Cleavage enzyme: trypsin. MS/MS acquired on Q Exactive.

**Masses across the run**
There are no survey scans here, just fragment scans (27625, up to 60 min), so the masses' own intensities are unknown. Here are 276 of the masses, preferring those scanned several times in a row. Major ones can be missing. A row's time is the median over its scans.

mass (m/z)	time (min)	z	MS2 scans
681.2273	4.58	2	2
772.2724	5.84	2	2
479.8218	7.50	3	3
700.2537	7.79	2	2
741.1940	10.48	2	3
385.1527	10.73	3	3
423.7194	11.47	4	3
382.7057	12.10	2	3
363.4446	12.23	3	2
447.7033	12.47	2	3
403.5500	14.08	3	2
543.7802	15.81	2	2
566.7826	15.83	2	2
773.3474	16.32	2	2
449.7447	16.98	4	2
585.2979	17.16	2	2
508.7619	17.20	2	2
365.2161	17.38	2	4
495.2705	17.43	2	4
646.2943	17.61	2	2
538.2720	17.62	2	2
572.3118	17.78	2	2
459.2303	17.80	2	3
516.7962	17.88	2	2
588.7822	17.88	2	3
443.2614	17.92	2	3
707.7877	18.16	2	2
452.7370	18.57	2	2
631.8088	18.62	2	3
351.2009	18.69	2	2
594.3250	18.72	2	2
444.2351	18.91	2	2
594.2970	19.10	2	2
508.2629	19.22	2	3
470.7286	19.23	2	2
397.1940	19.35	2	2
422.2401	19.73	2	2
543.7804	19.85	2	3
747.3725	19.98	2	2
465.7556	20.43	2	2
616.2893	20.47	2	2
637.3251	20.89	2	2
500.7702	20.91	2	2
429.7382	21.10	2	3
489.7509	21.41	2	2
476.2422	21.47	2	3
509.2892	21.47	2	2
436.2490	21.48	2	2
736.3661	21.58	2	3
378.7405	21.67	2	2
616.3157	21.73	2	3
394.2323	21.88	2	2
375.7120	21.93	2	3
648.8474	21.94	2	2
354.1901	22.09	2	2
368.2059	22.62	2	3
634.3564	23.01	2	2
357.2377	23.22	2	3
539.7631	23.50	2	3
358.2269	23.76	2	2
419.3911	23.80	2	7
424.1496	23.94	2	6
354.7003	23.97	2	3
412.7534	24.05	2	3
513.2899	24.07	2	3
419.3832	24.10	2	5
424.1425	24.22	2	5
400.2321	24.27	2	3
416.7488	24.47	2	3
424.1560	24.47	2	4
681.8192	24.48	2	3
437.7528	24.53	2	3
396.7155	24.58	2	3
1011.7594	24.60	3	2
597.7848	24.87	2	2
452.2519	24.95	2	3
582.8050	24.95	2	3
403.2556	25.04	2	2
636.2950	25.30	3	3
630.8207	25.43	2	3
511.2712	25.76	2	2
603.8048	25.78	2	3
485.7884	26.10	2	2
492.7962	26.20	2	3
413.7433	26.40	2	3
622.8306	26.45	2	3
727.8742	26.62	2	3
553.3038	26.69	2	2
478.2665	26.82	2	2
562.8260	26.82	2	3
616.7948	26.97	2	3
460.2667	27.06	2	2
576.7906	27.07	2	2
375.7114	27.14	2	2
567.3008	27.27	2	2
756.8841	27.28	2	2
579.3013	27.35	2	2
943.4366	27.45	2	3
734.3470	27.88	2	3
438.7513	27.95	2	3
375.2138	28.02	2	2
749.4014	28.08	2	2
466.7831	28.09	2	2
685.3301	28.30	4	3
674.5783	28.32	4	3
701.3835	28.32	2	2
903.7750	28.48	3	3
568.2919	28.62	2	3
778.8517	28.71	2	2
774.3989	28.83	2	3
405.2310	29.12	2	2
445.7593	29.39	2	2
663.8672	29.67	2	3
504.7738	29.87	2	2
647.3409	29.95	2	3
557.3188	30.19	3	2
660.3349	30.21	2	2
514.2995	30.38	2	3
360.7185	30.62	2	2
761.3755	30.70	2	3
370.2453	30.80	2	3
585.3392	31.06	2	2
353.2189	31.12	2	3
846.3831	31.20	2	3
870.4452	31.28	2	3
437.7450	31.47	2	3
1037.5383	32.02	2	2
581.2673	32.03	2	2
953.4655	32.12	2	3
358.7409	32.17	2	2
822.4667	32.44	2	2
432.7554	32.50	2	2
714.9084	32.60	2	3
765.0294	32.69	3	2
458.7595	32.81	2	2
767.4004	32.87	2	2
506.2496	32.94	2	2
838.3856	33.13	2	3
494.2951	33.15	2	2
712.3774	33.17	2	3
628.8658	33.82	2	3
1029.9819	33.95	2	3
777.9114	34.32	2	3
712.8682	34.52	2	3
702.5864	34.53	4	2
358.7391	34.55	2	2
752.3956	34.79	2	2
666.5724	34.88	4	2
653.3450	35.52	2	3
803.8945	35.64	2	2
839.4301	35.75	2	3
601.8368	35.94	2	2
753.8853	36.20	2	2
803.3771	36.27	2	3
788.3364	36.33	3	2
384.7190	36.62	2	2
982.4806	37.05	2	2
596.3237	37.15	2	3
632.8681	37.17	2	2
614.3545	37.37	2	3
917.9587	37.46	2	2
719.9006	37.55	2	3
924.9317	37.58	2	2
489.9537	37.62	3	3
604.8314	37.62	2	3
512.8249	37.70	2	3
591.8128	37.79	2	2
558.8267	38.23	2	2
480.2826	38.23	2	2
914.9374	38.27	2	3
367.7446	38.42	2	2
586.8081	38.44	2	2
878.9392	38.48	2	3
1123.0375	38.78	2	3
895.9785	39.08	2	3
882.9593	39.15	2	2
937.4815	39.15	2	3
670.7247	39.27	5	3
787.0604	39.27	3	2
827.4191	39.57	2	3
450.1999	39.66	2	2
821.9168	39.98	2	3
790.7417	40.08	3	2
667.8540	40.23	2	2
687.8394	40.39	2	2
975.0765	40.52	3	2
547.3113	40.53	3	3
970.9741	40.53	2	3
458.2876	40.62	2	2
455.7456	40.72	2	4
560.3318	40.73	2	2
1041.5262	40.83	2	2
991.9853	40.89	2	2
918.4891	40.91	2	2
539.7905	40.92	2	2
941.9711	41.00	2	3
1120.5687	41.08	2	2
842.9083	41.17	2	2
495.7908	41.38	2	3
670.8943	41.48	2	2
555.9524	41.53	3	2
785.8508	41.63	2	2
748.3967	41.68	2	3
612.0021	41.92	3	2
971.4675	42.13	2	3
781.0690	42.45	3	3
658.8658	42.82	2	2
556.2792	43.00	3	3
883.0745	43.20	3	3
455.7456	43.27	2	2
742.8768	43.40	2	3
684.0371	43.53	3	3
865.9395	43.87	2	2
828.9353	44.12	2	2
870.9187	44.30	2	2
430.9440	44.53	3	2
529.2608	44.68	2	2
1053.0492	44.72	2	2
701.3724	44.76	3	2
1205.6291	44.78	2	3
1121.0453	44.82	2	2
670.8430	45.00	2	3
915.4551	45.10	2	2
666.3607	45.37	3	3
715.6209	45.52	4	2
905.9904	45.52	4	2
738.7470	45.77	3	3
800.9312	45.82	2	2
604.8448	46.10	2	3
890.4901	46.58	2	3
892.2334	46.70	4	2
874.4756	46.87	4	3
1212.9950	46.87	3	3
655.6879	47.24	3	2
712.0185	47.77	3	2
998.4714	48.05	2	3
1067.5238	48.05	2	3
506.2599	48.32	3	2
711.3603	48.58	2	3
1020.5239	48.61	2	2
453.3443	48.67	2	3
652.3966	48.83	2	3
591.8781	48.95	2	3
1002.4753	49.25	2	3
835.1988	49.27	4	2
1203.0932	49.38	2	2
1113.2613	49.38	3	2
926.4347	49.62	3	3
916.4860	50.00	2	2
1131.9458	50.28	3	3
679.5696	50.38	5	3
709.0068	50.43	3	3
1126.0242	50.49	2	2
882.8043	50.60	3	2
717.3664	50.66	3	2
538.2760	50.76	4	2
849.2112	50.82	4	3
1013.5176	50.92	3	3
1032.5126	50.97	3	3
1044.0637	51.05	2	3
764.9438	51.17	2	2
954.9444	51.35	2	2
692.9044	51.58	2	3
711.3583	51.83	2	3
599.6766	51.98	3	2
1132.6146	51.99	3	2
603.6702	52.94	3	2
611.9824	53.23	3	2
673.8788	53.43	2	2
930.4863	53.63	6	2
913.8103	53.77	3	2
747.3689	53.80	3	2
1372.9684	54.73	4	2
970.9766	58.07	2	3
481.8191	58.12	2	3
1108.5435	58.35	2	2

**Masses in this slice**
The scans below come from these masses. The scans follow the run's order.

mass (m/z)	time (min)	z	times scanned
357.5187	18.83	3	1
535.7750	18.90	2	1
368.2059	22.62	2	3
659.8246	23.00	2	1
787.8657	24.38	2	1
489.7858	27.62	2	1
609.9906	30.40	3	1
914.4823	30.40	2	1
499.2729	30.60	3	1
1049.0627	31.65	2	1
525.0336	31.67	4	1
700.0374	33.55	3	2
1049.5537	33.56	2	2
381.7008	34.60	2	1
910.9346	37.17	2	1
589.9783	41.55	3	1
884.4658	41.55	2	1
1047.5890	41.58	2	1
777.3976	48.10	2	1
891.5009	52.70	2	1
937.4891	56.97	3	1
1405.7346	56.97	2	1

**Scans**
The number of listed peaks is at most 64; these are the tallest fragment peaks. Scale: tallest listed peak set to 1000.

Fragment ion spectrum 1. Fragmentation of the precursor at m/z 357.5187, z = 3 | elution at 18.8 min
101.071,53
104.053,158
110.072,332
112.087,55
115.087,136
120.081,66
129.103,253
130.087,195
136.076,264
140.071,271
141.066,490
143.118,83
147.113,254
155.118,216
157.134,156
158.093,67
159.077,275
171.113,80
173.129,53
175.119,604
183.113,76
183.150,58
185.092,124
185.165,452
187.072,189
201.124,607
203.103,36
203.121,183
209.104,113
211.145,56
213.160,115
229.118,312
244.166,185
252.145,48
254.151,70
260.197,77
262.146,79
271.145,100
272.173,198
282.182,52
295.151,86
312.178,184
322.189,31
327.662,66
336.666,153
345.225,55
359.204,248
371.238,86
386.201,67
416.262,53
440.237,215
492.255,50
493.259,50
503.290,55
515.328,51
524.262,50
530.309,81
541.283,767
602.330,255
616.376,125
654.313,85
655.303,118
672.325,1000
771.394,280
Identified fragments: 101.071 Imm-Q | 104.053 Imm-M | 110.072 Imm-H | 112.087 Imm-R-NH3 | 158.093 y1-NH3+ | 159.077 a2+ | 175.119 y1+ | 185.165 int. LV-CO | 187.072 b2+ | 201.124 int. DL-CO | 213.160 int. LV | 229.118 int. DL | 271.145 y4++ | 295.151 y2-NH3+ | 312.178 y2+ | 327.662 y5-H2O++ | 336.666 y5++ | 386.201 y6++ | 440.237 y3+ | 524.262 y4-NH3+ | 541.283 y4+ | 654.313 y5-H2O+ | 655.303 y5-NH3+ | 672.325 y5+ | 771.394 y6+
Likeliest peptide: ADLVMTQHR (0.99)

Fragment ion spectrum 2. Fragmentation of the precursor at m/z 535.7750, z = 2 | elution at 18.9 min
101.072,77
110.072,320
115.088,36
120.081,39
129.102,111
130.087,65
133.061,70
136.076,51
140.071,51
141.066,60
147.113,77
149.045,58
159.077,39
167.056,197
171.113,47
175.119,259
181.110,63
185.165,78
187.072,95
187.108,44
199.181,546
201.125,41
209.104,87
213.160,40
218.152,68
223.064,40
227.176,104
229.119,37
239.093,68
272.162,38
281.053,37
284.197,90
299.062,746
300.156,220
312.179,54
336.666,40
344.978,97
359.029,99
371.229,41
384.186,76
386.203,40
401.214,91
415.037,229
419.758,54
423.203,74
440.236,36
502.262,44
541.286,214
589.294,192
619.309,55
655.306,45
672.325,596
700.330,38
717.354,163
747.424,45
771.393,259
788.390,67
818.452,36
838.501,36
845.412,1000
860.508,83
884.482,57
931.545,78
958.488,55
The same neutral mass as scan 1, at another charge and at about the same time. Recurring here: scan 1's y1+, y2+, y3+, y4+, y5+, y5++, y6+ and y6++.
Identified fragments: 101.072 Imm-Q | 110.072 Imm-H | 159.077 a2+ | 175.119 y1+ | 187.072 b2+ | 272.162 a3+ | 300.156 b3+ | 312.179 y2+ | 336.666 y5++ | 386.203 y6++ | 440.236 y3+ | 541.286 y4+ | 672.325 y5+ | 771.393 y6+ | 884.482 y7+
Likeliest peptide: ADLVMTQHR (0.99)
Probable co-eluting peptide: LIGAQSTPER [z=2] - 227.176 b2+ | 284.197 b3+ | 401.214 y3+ | 502.262 y4+ | 589.294 y5+ | 717.354 y6+ | 788.390 y7+ | 845.412 y8+

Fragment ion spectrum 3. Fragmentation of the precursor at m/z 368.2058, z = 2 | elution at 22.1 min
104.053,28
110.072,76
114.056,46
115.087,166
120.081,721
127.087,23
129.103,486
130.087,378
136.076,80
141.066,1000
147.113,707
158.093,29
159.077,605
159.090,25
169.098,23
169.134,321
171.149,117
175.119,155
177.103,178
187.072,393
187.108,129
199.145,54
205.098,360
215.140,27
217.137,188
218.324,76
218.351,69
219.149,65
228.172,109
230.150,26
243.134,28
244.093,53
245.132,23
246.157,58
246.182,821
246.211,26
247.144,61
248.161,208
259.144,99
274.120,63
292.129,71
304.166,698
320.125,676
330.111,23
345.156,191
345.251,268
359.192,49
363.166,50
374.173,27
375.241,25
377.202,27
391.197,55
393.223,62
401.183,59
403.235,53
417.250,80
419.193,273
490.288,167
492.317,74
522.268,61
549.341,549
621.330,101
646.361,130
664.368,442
Identified fragments: 120.081 Imm-F | 129.103 y1-H2O+ | 130.087 y1-NH3+ | 147.113 y1+ | 159.077 a2+ | 171.149 int. VV-CO | 177.103 int. GF-CO | 187.072 b2+ | 199.145 int. VV | 205.098 int. GF | 219.149 int. FV-CO | 228.172 y2-H2O+ | 244.093 b3+ | 246.182 y2+ | 247.144 int. FV | 304.166 int. GFV | 320.125 int. DGF | 345.251 y3+ | 403.235 int. GFVV | 419.193 int. DGFV | 492.317 y4+ | 549.341 y5+ | 646.361 y6-H2O+ | 664.368 y6+
Likeliest peptide: ADGFVVK (0.99)

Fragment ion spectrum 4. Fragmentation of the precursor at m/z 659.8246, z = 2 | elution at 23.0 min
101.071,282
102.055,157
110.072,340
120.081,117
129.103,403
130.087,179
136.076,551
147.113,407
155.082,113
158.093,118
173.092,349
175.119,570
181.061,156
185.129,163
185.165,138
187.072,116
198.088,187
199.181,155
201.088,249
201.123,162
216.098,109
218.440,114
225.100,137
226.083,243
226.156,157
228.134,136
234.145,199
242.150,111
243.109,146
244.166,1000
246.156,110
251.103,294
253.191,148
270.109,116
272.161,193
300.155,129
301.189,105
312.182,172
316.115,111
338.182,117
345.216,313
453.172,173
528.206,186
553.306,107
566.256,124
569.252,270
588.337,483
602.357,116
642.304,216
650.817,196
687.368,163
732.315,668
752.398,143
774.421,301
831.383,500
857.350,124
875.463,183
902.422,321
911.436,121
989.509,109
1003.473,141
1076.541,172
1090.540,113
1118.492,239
Identified fragments: 101.071 a1+ | 129.103 y1-H2O+ | 130.087 y1-NH3+ | 147.113 y1+ | 225.100 b2-H2O+ | 226.083 b2-NH3+ | 226.156 y2-H2O+ | 243.109 b2+ | 244.166 y2+ | 345.216 y3+ | 528.206 b5-NH3+ | 588.337 y6+ | 650.817 prec-H2O++ | 774.421 y7+ | 857.350 b8-H2O+ | 875.463 y8+ | 989.509 y9+ | 1076.541 y10+
Likeliest peptide: QNSNTWGSVTPK (0.99)

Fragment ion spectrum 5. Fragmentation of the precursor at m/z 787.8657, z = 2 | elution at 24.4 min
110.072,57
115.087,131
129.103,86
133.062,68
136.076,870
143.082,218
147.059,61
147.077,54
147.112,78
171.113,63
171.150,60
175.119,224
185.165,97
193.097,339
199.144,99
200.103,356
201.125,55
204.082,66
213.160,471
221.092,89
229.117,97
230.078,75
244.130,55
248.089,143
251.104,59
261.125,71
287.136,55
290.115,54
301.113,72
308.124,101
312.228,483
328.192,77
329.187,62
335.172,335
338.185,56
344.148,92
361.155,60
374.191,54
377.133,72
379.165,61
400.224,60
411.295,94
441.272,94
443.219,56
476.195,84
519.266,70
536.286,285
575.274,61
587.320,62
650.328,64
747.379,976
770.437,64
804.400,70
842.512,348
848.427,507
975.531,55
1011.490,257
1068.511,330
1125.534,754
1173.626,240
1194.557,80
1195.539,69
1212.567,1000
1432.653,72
Identified fragments: 115.087 a2+ | 136.076 Imm-Y | 143.082 b2+ | 175.119 y1+ | 193.097 int. GY-CO | 200.103 b3+ | 221.092 int. GY | 251.104 int. YS | 290.115 int. GYS-H2O | 308.124 int. GYS | 338.185 y2+ | 536.286 y4+ | 650.328 y5+ | 747.379 y6+ | 848.427 y7+ | 1011.490 y8+ | 1068.511 y9+ | 1125.534 y10+ | 1194.557 y11-H2O+ | 1195.539 y11-NH3+ | 1212.567 y11+ | 1432.653 y13+
Likeliest peptide: AAGYSGGYTPNPTYR (0.99)

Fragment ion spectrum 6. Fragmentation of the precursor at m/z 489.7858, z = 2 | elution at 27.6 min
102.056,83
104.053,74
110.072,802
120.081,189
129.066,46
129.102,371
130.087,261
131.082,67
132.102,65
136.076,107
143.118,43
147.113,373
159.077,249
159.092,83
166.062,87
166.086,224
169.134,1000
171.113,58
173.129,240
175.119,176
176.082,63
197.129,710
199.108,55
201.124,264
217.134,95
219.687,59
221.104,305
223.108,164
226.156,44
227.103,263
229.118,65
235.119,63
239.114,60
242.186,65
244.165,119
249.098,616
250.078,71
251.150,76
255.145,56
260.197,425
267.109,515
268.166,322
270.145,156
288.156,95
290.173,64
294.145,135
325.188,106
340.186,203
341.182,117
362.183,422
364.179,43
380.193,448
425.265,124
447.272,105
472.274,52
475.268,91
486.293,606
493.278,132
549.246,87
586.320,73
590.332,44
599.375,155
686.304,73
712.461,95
Identified fragments: 102.056 a1+ | 110.072 Imm-H | 129.102 y1-H2O+ | 130.087 y1-NH3+ | 147.113 y1+ | 199.108 int. PE-CO | 227.103 int. PE | 239.114 a2+ | 242.186 y2-H2O+ | 249.098 b2-H2O+ | 251.150 int. HL | 260.197 y2+ | 267.109 b2+ | 340.186 int. IPE | 362.183 b3-H2O+ | 380.193 b3+ | 425.265 y7++ | 475.268 b4-H2O+ | 486.293 y4+ | 493.278 b4+ | 590.332 b5+ | 599.375 y5+ | 712.461 y6+
Likeliest peptide: EHLIPELK (0.65); else EHLLPELK (0.30)
The I/L forms fit the peaks equally well.

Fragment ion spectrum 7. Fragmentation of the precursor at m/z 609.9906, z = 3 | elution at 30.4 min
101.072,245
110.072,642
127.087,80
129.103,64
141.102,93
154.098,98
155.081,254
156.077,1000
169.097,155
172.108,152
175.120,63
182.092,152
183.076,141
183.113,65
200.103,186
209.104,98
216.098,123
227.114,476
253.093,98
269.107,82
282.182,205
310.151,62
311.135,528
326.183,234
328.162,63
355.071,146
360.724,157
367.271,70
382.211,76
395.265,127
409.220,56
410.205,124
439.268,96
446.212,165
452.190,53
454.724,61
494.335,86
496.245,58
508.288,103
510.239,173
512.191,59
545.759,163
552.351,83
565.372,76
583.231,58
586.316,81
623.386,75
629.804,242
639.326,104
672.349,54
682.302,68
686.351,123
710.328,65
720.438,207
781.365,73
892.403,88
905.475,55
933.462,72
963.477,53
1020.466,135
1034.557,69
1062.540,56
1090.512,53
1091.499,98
Identified fragments: 101.072 a1+ | 110.072 Imm-H | 141.102 int. AP-CO | 156.077 y1+ | 169.097 int. AP | 172.108 a2+ | 182.092 b2-H2O+ | 183.076 b2-NH3+ | 200.103 b2+ | 209.104 y2-H2O+ | 227.114 y2+ | 253.093 int. HD | 269.107 int. MH | 282.182 int. PAL | 310.151 b3-H2O+ | 311.135 b3-NH3+ | 326.183 y3+ | 328.162 b3+ | 360.724 y7++ | 395.265 int. PALI | 409.220 b4-H2O+ | 410.205 b4-NH3+ | 439.268 y4+ | 446.212 b8-H2O++ | 452.190 int. HDQA | 494.335 int. PALIV | 508.288 b5-H2O+ | 510.239 b9-H2O++ | 512.191 int. MHDQ | 545.759 b10-H2O++ | 552.351 y5+ | 565.372 int. PALIVA | 586.316 y11++ | 623.386 y6+ | 629.804 b12-H2O++ | 639.326 b6-H2O+ | 686.351 b13-H2O++ | 720.438 y7+ | 892.403 b8-NH3+ | 1020.466 b9-NH3+ | 1034.557 y10+ | 1090.512 b10-H2O+ | 1091.499 b10-NH3+
Likeliest peptide: QAQVVMHDQAPALIVAH (0.99)

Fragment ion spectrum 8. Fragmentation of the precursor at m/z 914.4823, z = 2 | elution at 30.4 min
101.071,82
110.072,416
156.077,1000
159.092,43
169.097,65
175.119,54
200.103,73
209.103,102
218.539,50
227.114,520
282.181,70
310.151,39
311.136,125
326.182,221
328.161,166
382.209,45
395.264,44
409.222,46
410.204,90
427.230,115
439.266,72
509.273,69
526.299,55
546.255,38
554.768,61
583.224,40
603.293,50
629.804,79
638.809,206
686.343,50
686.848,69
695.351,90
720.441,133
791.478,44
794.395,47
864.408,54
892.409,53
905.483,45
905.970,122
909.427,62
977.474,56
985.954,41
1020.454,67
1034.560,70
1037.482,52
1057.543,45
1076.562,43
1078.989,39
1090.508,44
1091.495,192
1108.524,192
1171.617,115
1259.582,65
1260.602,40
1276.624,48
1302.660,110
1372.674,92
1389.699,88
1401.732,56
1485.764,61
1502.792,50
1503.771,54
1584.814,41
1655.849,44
Same neutral mass as scan 7, at another charge and at about the same time. Recurring here: scan 7's b2+, b3+, y1+, y2+, y3+, y4+, y7+ and y10+.
Identified fragments: 101.071 a1+ | 110.072 Imm-H | 156.077 y1+ | 169.097 int. AP | 200.103 b2+ | 209.103 y2-H2O+ | 227.114 y2+ | 282.181 int. PAL | 310.151 b3-H2O+ | 311.136 b3-NH3+ | 326.182 y3+ | 328.161 b3+ | 395.264 int. PALI | 409.222 b4-H2O+ | 410.204 b4-NH3+ | 427.230 b4+ | 439.266 y4+ | 509.273 b5-NH3+ | 526.299 b5+ | 546.255 b10-NH3++ | 554.768 b10++ | 603.293 b11++ | 629.804 b12-H2O++ | 638.809 b12++ | 686.343 b13-H2O++ | 686.848 b13-H2O++ 13C | 695.351 b13++ | 720.441 y7+ | 791.478 y8+ | 794.395 b7+ | 905.483 prec-H2O++ | 905.970 prec-NH3++ | 909.427 b8+ | 1020.454 b9-NH3+ | 1034.560 y10+ | 1037.482 b9+ | 1090.508 b10-H2O+ | 1091.495 b10-NH3+ | 1108.524 b10+ | 1171.617 y11+ | 1259.582 b12-NH3+ | 1276.624 b12+ | 1302.660 y12+ | 1372.674 b13-NH3+ | 1389.699 b13+ | 1401.732 y13+ | 1485.764 b14-NH3+ | 1502.792 b14+ | 1584.814 b15-NH3+ | 1655.849 b16-NH3+
Likeliest peptide: QAQVVMHDQAPALIVAH (0.99)

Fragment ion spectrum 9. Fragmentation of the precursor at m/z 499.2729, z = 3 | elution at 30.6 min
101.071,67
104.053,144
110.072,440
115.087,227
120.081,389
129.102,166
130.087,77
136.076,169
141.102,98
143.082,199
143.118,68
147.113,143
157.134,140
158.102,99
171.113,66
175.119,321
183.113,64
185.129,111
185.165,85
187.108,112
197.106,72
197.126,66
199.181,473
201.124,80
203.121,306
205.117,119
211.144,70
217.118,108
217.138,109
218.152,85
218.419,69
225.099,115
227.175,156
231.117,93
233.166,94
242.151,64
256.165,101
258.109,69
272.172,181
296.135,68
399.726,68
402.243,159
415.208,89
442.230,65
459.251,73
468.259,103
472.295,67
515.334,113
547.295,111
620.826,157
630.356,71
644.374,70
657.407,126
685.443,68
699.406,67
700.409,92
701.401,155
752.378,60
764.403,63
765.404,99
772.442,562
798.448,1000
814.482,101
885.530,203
Identified fragments: 101.071 Imm-Q | 110.072 Imm-H | 115.087 a2+ | 120.081 Imm-F | 143.082 b2+ | 175.119 y1+ | 256.165 b3+ | 296.135 int. ASH | 399.726 y7++ | 402.243 y3+ | 459.251 y8-H2O++ | 468.259 y8++ | 547.295 y10++ | 620.826 y11++ | 630.356 y5+ | 701.401 y6+ | 798.448 y7+
Likeliest peptide: AALFASHPALDQVR (0.99)

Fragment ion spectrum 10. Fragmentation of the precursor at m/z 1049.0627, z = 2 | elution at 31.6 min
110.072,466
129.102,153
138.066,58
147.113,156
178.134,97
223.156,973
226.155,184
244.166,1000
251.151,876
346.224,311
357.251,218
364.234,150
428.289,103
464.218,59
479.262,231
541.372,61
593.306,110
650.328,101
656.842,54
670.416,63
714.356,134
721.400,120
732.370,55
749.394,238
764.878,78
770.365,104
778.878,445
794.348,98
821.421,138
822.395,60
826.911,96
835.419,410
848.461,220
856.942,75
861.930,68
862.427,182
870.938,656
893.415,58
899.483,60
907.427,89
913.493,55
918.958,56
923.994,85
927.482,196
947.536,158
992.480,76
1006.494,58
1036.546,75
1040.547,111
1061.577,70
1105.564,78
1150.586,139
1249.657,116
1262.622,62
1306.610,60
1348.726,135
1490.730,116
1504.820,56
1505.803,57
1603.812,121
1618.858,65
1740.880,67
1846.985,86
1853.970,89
Identified fragments: 110.072 Imm-H | 129.102 y1-H2O+ | 147.113 y1+ | 223.156 a2+ | 226.155 y2-H2O+ | 244.166 y2+ | 251.151 b2+ | 346.224 b3-H2O+ | 357.251 y3+ | 364.234 b3+ | 428.289 y4+ | 479.262 b4+ | 541.372 y5+ | 593.306 b5+ | 650.328 b6+ | 656.842 b12++ | 670.416 y6+ | 714.356 b13++ | 721.400 a7+ | 732.370 b7-NH3+ | 749.394 b7+ | 770.365 b14-NH3++ | 778.878 b14++ | 826.911 b15-NH3++ | 835.419 b15++ | 848.461 b8+ | 861.930 b16-H2O++ | 862.427 b16-NH3++ | 870.938 b16++ | 899.483 y8+ | 923.994 y17++ | 927.482 b17++ | 947.536 b9+ | 1036.546 y9+ | 1040.547 prec-NH3++ | 1061.577 b10+ | 1150.586 y10+ | 1249.657 y11+ | 1348.726 y12+ | 1504.820 y14+ | 1618.858 y15+ | 1740.880 b16+ | 1846.985 y17+ | 1853.970 b17+
Likeliest peptide: HILDNGVVVNHNDELALPK (0.99)

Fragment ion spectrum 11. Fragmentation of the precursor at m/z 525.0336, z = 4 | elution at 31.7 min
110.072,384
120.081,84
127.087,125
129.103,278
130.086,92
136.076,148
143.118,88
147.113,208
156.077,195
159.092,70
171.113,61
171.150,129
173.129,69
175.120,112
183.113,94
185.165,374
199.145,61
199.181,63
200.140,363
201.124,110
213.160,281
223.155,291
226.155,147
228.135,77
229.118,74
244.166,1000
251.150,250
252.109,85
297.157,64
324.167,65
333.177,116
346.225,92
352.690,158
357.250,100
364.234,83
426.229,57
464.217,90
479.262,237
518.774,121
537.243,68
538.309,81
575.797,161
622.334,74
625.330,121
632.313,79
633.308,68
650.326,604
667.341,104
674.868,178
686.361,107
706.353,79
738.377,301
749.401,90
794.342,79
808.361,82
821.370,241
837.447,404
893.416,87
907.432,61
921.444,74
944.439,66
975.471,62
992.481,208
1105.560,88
The same neutral mass as scan 10, in a different charge state and at about the same time. Shared peaks include scan 10's b2+, b3+, b4+, b6+, b7+, y1+, y2+ and y3+.
Identified fragments: 110.072 Imm-H | 129.103 y1-H2O+ | 130.086 y1-NH3+ | 147.113 y1+ | 171.150 int. VV-CO | 199.145 int. VV | 201.124 int. LD-CO | 223.155 a2+ | 226.155 y2-H2O+ | 229.118 int. LD | 244.166 y2+ | 251.150 b2+ | 252.109 int. NH | 297.157 b5++ | 346.225 b3-H2O+ | 357.250 y3+ | 364.234 b3+ | 479.262 b4+ | 518.774 y9++ | 575.797 y10++ | 622.334 a6+ | 625.330 y11++ | 632.313 b6-H2O+ | 650.326 b6+ | 674.868 y12++ | 749.401 b7+
Likeliest peptide: HILDNGVVVNHNDELALPK (0.99)

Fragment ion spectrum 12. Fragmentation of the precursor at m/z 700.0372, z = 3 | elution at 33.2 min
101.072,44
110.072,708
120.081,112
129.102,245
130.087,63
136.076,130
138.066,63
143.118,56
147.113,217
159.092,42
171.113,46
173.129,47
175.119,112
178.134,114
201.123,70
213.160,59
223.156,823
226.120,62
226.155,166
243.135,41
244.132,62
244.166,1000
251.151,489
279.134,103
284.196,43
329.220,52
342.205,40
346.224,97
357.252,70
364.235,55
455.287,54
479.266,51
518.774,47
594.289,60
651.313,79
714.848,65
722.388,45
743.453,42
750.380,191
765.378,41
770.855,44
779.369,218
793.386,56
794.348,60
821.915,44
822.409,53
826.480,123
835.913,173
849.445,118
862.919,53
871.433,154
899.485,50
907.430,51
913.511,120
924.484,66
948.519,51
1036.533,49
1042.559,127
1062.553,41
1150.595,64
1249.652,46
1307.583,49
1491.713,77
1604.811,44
Against scan 10, this peptide measures about 0.98 Da heavier. The peaks in common include scan 10's b4+, y1+, y2+, y3+, y8+, y9+, y10+ and y11+. Moved by the same mass: scan 10's b5+ to 594.289, b6+ to 651.313, b7+ to 750.380, b8+ to 849.445, b9+ to 948.519.
Identified fragments: 110.072 Imm-H | 129.102 y1-H2O+ | 130.087 y1-NH3+ | 147.113 y1+ | 223.156 a2+ | 226.155 y2-H2O+ | 243.135 int. EL | 244.166 y2+ | 251.151 b2+ | 342.205 int. ILD | 346.224 b3-H2O+ | 357.252 y3+ | 364.235 b3+ | 479.266 b4+ | 518.774 y9++ | 594.289 b5+ | 651.313 b6+ | 714.848 b13++ | 722.388 a7+ | 750.380 b7+ | 770.855 b14-NH3++ | 779.369 b14++ | 835.913 b15++ | 849.445 b8+ | 862.919 b16-NH3++ | 871.433 b16++ | 899.485 y8+ | 924.484 y17++ | 948.519 b9+ | 1036.533 y9+ | 1062.553 b10+ | 1150.595 y10+ | 1249.652 y11+
Likeliest peptide: HILDN(+0.98)GVVVNHNDELALPK (0.98)

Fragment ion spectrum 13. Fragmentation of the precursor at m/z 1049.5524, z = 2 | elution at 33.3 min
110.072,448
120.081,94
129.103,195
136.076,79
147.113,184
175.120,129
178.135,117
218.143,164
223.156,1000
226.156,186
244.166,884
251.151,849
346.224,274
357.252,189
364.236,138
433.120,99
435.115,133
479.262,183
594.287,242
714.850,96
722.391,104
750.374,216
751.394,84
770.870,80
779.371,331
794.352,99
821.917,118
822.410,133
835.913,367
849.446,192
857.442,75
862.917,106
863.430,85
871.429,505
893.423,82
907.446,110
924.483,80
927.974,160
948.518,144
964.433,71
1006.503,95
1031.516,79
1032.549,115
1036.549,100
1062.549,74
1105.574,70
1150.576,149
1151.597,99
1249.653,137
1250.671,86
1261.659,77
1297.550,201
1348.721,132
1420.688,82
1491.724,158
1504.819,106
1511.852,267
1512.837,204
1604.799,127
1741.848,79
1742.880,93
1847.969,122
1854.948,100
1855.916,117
The same neutral mass as scan 12, at another charge and at about the same time. Recurring here: that scan's b16++, y1+, y2+, y3+, y9+, y10+, y11+ and y17++.
Identified fragments: 110.072 Imm-H | 129.103 y1-H2O+ | 147.113 y1+ | 223.156 a2+ | 226.156 y2-H2O+ | 244.166 y2+ | 251.151 b2+ | 346.224 b3-H2O+ | 357.252 y3+ | 364.236 b3+ | 479.262 b4+ | 594.287 b5+ | 714.850 b13++ | 750.374 b7+ | 770.870 b14-NH3++ | 779.371 b14++ | 835.913 b15++ | 849.446 b8+ | 862.917 b16-NH3++ | 871.429 b16++ | 924.483 y17++ | 927.974 b17++ | 948.518 b9+ | 1036.549 y9+ | 1062.549 b10+ | 1150.576 y10+ | 1249.653 y11+ | 1348.721 y12+ | 1504.819 y14+ | 1741.848 b16+ | 1847.969 y17+ | 1854.948 b17+
Likeliest peptide: HILDN(+0.98)GVVVNHNDELALPK (0.99)

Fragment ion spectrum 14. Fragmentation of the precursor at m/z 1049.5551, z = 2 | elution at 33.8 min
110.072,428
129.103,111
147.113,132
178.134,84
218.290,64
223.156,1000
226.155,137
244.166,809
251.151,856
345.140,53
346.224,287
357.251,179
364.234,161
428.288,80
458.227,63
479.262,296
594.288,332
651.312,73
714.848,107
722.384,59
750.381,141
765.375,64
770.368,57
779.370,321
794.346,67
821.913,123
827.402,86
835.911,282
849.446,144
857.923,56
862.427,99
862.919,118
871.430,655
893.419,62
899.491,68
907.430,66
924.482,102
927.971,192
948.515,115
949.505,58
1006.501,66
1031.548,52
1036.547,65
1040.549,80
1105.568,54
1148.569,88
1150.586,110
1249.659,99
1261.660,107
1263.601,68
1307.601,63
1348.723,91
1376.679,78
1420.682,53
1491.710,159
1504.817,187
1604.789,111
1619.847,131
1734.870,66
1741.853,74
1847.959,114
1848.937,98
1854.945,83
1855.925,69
Same precursor as scan 13. The peaks in common include scan 13's y3+, y9+, y10+, y11+, y12+, y14+, y17+ and y17++.
Identified fragments: 110.072 Imm-H | 129.103 y1-H2O+ | 147.113 y1+ | 223.156 a2+ | 226.155 y2-H2O+ | 244.166 y2+ | 251.151 b2+ | 346.224 b3-H2O+ | 357.251 y3+ | 364.234 b3+ | 428.288 y4+ | 479.262 b4+ | 594.288 b5+ | 651.312 b6+ | 714.848 b13++ | 722.384 a7+ | 750.381 b7+ | 770.368 b14-H2O++ | 779.370 b14++ | 827.402 b15-NH3++ | 835.911 b15++ | 849.446 b8+ | 862.427 b16-H2O++ | 862.919 b16-NH3++ | 871.430 b16++ | 899.491 y8+ | 924.482 y17++ | 927.971 b17++ | 948.515 b9+ | 1036.547 y9+ | 1040.549 prec-H2O++ | 1150.586 y10+ | 1249.659 y11+ | 1348.723 y12+ | 1504.817 y14+ | 1619.847 y15+ | 1734.870 y16+ | 1741.853 b16+ | 1847.959 y17+ | 1854.945 b17+
Likeliest peptide: HILDN(+0.98)GVVVNHNDELALPK (0.99)

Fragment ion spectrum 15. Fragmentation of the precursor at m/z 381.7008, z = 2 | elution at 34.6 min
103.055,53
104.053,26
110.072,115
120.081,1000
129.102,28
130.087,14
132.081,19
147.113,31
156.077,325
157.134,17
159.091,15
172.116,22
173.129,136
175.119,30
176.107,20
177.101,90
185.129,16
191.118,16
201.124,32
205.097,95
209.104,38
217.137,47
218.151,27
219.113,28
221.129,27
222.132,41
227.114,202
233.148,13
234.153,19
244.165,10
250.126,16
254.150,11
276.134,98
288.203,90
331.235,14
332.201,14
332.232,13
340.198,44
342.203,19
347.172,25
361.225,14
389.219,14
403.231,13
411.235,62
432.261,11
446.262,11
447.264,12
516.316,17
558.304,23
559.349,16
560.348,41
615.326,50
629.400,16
Identified fragments: 110.072 Imm-H | 120.081 Imm-F | 156.077 y1+ | 157.134 int. AI-CO | 177.101 a2+ | 185.129 int. AI | 191.118 int. FA-CO | 205.097 b2+ | 209.104 y2-H2O+ | 219.113 int. FA | 227.114 y2+ | 276.134 int. GFA | 340.198 y3+ | 389.219 int. GFAI | 411.235 y4+ | 558.304 y5+ | 615.326 y6+
Likeliest peptide: FGFAIAH (0.99)

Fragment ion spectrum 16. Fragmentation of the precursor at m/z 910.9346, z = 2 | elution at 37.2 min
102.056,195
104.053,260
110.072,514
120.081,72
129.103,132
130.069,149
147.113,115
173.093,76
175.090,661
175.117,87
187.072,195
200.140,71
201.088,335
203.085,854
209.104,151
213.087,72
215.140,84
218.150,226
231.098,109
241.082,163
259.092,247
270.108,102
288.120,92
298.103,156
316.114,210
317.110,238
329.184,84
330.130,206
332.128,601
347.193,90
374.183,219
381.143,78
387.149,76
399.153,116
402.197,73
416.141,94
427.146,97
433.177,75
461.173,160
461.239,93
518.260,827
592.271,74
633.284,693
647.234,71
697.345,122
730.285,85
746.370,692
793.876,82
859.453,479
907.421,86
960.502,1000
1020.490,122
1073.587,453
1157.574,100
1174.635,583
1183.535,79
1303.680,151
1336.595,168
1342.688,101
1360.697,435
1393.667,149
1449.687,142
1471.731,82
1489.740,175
Identified fragments: 102.056 Imm-E | 104.053 Imm-M | 129.103 y1-H2O+ | 147.113 y1+ | 173.093 int. AE-CO | 175.090 a2+ | 187.072 int. EG | 200.140 y2-H2O+ | 201.088 int. AE | 203.085 b2+ | 213.087 int. ET-H2O | 215.140 int. TL | 218.150 y2+ | 231.098 int. ET | 241.082 int. EE-H2O | 259.092 int. EE | 270.108 int. GET-H2O | 288.120 int. GET | 298.103 int. EEG-H2O | 316.114 int. EEG | 329.184 y3-H2O+ | 330.130 int. AEE | 332.128 b3+ | 347.193 y3+ | 387.149 int. AEEG | 416.141 int. DGNE | 433.177 a4+ | 461.173 b4+ | 461.239 y4+ | 518.260 y5+ | 633.284 y6+ | 647.234 b6+ | 746.370 y7+ | 859.453 y8+ | 960.502 y9+ | 1073.587 y10+ | 1174.635 y11+ | 1303.680 y12+ | 1342.688 y13-H2O+ | 1360.697 y13+ | 1471.731 y14-H2O+ | 1489.740 y14+
Likeliest peptide: MAEEGETLTLLDGNEAK (0.99)

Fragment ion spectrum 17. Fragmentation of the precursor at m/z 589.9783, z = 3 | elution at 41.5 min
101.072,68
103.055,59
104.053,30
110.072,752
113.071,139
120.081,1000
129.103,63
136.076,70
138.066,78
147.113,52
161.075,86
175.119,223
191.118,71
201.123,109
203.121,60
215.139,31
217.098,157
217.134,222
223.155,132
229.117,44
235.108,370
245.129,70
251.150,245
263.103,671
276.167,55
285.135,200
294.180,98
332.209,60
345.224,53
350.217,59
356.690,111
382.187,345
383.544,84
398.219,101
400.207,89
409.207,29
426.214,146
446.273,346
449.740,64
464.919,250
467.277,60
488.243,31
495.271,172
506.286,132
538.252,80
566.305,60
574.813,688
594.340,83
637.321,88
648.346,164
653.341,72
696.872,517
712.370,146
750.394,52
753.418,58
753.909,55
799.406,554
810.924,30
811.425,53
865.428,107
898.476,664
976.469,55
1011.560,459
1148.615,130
Identified fragments: 110.072 Imm-H | 120.081 Imm-F | 175.119 y1+ | 201.123 int. DI-CO | 215.139 int. LT | 217.134 int. PF-CO | 223.155 int. HL-CO | 229.117 int. DI | 235.108 a2+ | 245.129 int. PF | 251.150 int. HL | 263.103 b2+ | 276.167 y2+ | 285.135 int. FH | 350.217 int. HLV | 356.690 y6++ | 382.187 int. PFH | 398.219 int. FHL | 400.207 y7++ | 446.273 y4+ | 449.740 y8++ | 464.919 y12+++ | 495.271 int. IPFH | 506.286 y9++ | 566.305 y10-NH3++ | 574.813 y10++ | 594.340 int. PFHLV | 648.346 y11++ | 696.872 y12++ | 712.370 y6+ | 753.418 y13++ | 799.406 y7+ | 810.924 y14++ | 811.425 y14++ 13C | 898.476 y8+ | 1011.560 y9+ | 1148.615 y10+
Likeliest peptide: FDIPFHLVSHEGLTR (0.99)

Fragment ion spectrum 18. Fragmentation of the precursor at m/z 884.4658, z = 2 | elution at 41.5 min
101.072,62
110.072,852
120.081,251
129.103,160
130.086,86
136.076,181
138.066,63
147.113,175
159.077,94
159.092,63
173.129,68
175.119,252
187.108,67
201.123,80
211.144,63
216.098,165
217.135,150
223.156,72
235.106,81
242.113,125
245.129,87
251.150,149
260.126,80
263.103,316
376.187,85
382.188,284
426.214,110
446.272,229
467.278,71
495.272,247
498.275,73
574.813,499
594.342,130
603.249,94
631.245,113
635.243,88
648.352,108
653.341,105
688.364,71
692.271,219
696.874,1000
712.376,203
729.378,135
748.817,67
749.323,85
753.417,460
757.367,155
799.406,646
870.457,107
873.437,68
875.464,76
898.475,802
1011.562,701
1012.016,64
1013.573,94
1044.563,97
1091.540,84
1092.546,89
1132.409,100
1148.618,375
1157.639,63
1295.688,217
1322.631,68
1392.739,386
The same neutral mass as scan 17, in a different charge state and at about the same time. The peaks in common include that scan's y7+, y8+, y9+, y10+, y10++, y11++, y12++ and y13++.
Identified fragments: 110.072 Imm-H | 120.081 Imm-F | 175.119 y1+ | 187.108 int. VS | 211.144 int. IP | 217.135 int. PF-CO | 223.156 int. HL-CO | 235.106 a2+ | 245.129 int. PF | 251.150 int. HL | 263.103 b2+ | 376.187 b3+ | 382.188 int. PFH | 446.272 y4+ | 495.272 int. IPFH | 574.813 y10++ | 594.342 int. PFHLV | 648.352 y11++ | 688.364 y12-NH3++ | 696.874 y12++ | 712.376 y6+ | 753.417 y13++ | 757.367 b6+ | 799.406 y7+ | 870.457 b7+ | 875.464 prec-H2O++ | 898.475 y8+ | 1011.562 y9+ | 1148.618 y10+ | 1295.688 y11+ | 1392.739 y12+
Likeliest peptide: FDIPFHLVSHEGLTR (0.99)

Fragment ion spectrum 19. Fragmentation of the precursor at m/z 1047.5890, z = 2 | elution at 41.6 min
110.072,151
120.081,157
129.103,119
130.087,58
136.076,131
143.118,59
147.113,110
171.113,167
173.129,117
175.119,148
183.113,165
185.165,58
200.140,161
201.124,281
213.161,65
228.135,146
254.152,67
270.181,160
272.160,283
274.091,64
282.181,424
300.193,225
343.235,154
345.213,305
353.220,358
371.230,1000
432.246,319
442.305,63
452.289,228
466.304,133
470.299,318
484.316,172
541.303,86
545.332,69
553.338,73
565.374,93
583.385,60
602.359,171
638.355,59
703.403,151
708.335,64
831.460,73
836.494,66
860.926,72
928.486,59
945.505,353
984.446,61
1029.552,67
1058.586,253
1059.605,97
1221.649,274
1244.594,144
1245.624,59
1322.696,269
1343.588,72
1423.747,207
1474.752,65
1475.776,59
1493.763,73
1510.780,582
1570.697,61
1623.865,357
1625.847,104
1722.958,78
Identified fragments: 129.103 y1-H2O+ | 130.087 y1-NH3+ | 136.076 Imm-Y | 143.118 int. VA-CO | 147.113 y1+ | 171.113 int. VA | 173.129 a2+ | 183.113 b2-H2O+ | 185.165 int. VI-CO | 200.140 int. IN-CO | 201.124 b2+ | 213.161 int. VI | 228.135 int. IN | 254.152 int. TVA-H2O | 270.181 int. VAV | 272.160 int. TVA | 282.181 b3-H2O+ | 300.193 b3+ | 343.235 a4+ | 345.213 y3+ | 353.220 b4-H2O+ | 371.230 b4+ | 432.246 y4+ | 442.305 a5+ | 452.289 b5-H2O+ | 470.299 b5+ | 545.332 y5+ | 565.374 b6-H2O+ | 583.385 b6+ | 602.359 y6+ | 703.403 y7+ | 831.460 y8+ | 928.486 y9-NH3+ | 945.505 y9+ | 1058.586 y10+ | 1221.649 y11+ | 1322.696 y12+ | 1423.747 y13+ | 1493.763 y14-NH3+ | 1510.780 y14+ | 1623.865 y15+
Likeliest peptide: VTVAVISTTYINQTGLSPTK as its M+1 isotope (0.90)

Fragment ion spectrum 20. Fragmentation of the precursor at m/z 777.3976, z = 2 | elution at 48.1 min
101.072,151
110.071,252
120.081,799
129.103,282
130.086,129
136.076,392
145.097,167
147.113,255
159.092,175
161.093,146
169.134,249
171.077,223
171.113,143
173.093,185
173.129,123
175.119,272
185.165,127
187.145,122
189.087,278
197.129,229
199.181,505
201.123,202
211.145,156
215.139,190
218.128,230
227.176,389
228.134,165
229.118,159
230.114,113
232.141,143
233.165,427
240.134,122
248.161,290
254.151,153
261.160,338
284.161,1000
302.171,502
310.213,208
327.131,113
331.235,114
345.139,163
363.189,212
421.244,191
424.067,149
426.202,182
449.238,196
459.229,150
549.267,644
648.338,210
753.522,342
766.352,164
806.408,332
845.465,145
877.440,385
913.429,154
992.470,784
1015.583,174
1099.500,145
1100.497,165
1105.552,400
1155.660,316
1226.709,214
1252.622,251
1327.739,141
Identified fragments: 120.081 Imm-F | 129.103 y1-H2O+ | 130.086 y1-NH3+ | 147.113 y1+ | 159.092 Imm-W | 161.093 a2+ | 171.077 b2-H2O+ | 173.129 int. SL-CO | 189.087 b2+ | 201.123 int. SL | 229.118 int. ID | 230.114 int. AGT | 233.165 int. LF-CO | 248.161 y2+ | 261.160 int. LF | 284.161 b3-H2O+ | 302.171 b3+ | 345.139 int. DAGT | 363.189 y3+ | 421.244 a4+ | 449.238 b4+ | 549.267 y4+ | 648.338 y5+ | 806.408 y7+ | 877.440 y8+ | 992.470 y9+ | 1105.552 y10+ | 1252.622 y11+
Likeliest peptide: TSLFIDAGTVWDTK (0.99)

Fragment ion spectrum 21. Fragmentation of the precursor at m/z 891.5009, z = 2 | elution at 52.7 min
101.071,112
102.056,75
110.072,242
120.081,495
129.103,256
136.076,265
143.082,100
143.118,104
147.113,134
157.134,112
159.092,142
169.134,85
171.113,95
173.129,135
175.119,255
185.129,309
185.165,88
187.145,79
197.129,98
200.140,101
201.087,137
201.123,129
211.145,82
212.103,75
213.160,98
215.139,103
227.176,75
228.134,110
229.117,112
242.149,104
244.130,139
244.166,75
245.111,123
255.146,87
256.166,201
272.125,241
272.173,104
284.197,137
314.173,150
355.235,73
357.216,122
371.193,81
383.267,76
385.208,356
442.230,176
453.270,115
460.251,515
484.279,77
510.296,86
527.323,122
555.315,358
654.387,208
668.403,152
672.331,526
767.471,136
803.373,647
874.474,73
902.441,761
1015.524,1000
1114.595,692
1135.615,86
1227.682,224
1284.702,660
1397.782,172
Identified fragments: 102.056 Imm-E | 143.082 int. AA | 143.118 int. LG-CO | 157.134 a2+ | 171.113 int. LG | 175.119 y1+ | 185.129 b2+ | 185.165 int. LV-CO | 201.087 int. AE | 213.160 int. LV | 255.146 y2-NH3+ | 256.166 b3+ | 272.125 int. AAE | 272.173 y2+ | 284.197 int. LGL | 314.173 int. AEL | 357.216 a4+ | 371.193 int. AELG | 383.267 int. LGLV | 385.208 b4+ | 460.251 y4+ | 527.323 a6+ | 555.315 b6+ | 668.403 b7+ | 672.331 y6+ | 767.471 b8+ | 803.373 y7+ | 902.441 y8+ | 1015.524 y9+ | 1114.595 y10+ | 1227.682 y11+ | 1284.702 y12+ | 1397.782 y13+
Likeliest peptide: IAAELGLVLVMPDTSPR (0.99)

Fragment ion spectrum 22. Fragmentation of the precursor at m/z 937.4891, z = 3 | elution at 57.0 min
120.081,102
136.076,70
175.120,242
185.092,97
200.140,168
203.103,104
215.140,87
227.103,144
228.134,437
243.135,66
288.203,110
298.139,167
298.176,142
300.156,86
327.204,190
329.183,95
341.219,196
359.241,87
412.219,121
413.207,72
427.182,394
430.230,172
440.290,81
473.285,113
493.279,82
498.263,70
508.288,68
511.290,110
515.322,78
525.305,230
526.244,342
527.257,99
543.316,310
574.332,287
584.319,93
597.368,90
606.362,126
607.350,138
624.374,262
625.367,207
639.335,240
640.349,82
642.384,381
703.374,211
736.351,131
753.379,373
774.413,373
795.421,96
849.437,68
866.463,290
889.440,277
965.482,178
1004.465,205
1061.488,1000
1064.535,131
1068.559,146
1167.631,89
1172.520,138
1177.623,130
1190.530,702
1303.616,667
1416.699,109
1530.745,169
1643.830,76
Identified fragments: 175.120 y1+ | 185.092 b2-H2O+ | 200.140 int. IN-CO | 203.103 b2+ | 215.140 int. TI | 227.103 int. PE | 228.134 int. IN | 243.135 int. LE | 288.203 y2+ | 298.139 int. PEA | 298.176 b3-H2O+ | 300.156 int. AEV | 327.204 int. NLV | 329.183 int. TIN | 341.219 int. INL | 359.241 y3+ | 412.219 b4-H2O+ | 413.207 b4-NH3+ | 427.182 int. PEAE | 430.230 b4+ | 440.290 int. INLV | 473.285 y4+ | 515.322 a5+ | 525.305 b5-H2O+ | 543.316 b5+ | 574.332 y5+ | 624.374 b6-H2O+ | 639.335 int. PEAEVL | 642.384 b6+ | 703.374 y6+ | 774.413 y7+ | 889.440 y8+ | 1004.465 y9+ | 1061.488 y10+ | 1068.559 b10+ | 1167.631 b11+ | 1172.520 y11-H2O+ | 1190.530 y11+ | 1303.616 y12+ | 1416.699 y13+ | 1530.745 y14+ | 1643.830 y15+
Likeliest peptide: TTINLVPEAEVLNILEGDDAETNALR (0.99)

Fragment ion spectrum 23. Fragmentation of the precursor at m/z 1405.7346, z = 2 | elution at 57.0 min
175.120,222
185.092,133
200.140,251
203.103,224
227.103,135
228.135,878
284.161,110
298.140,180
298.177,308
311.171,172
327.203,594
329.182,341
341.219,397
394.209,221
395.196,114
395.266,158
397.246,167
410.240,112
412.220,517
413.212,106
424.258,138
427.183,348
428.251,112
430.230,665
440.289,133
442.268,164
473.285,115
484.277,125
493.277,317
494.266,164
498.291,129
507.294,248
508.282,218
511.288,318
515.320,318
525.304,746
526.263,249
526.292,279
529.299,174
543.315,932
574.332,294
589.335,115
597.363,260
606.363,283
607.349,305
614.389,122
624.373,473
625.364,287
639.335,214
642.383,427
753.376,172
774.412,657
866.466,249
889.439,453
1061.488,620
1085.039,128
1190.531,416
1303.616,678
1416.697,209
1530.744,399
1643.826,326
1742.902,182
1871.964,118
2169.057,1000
Same neutral mass as scan 22, in a different charge state and at about the same time. The peaks in common include scan 22's y7+, y8+, y10+, y11+, y12+, y13+, y14+ and y15+.
Identified fragments: 175.120 y1+ | 185.092 b2-H2O+ | 200.140 int. IN-CO | 203.103 b2+ | 227.103 int. PE | 228.135 int. IN | 298.140 int. PEA | 298.177 b3-H2O+ | 311.171 int. TIN-H2O | 327.203 int. NLV | 329.182 int. TIN | 341.219 int. INL | 412.220 b4-H2O+ | 424.258 int. NLVP | 427.183 int. PEAE | 430.230 b4+ | 440.289 int. INLV | 442.268 int. TINL | 473.285 y4+ | 515.320 a5+ | 525.304 b5-H2O+ | 526.292 b5-NH3+ | 543.315 b5+ | 574.332 y5+ | 614.389 a6+ | 624.373 b6-H2O+ | 639.335 int. PEAEVL | 642.383 b6+ | 774.412 y7+ | 889.439 y8+ | 1061.488 y10+ | 1085.039 y20++ | 1190.531 y11+ | 1303.616 y12+ | 1416.697 y13+ | 1530.744 y14+ | 1643.826 y15+ | 1742.902 y16+ | 2169.057 y20+
Likeliest peptide: TTINLVPEAEVLNILEGDDAETNALR (0.99)

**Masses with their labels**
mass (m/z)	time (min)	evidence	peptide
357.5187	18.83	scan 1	ADLVMTQHR
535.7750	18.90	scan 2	ADLVMTQHR
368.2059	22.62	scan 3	ADGFVVK
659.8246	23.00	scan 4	QNSNTWGSVTPK
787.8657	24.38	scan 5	AAGYSGGYTPNPTYR
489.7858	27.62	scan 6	EHLIPELK (I or L uncertain)
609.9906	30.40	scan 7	QAQVVMHDQAPALIVAH
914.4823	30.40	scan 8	QAQVVMHDQAPALIVAH
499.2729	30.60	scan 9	AALFASHPALDQVR
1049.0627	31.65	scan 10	HILDNGVVVNHNDELALPK
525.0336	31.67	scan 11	HILDNGVVVNHNDELALPK
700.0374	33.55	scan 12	HILDN(+0.98)GVVVNHNDELALPK
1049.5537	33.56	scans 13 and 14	HILDN(+0.98)GVVVNHNDELALPK
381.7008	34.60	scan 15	FGFAIAH
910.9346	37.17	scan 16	MAEEGETLTLLDGNEAK
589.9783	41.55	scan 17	FDIPFHLVSHEGLTR
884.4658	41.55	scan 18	FDIPFHLVSHEGLTR
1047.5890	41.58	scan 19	VTVAVISTTYINQTGLSPTK as its M+1 isotope
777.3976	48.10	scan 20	TSLFIDAGTVWDTK
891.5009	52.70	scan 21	IAAELGLVLVMPDTSPR
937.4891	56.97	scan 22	TTINLVPEAEVLNILEGDDAETNALR
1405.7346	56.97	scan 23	TTINLVPEAEVLNILEGDDAETNALR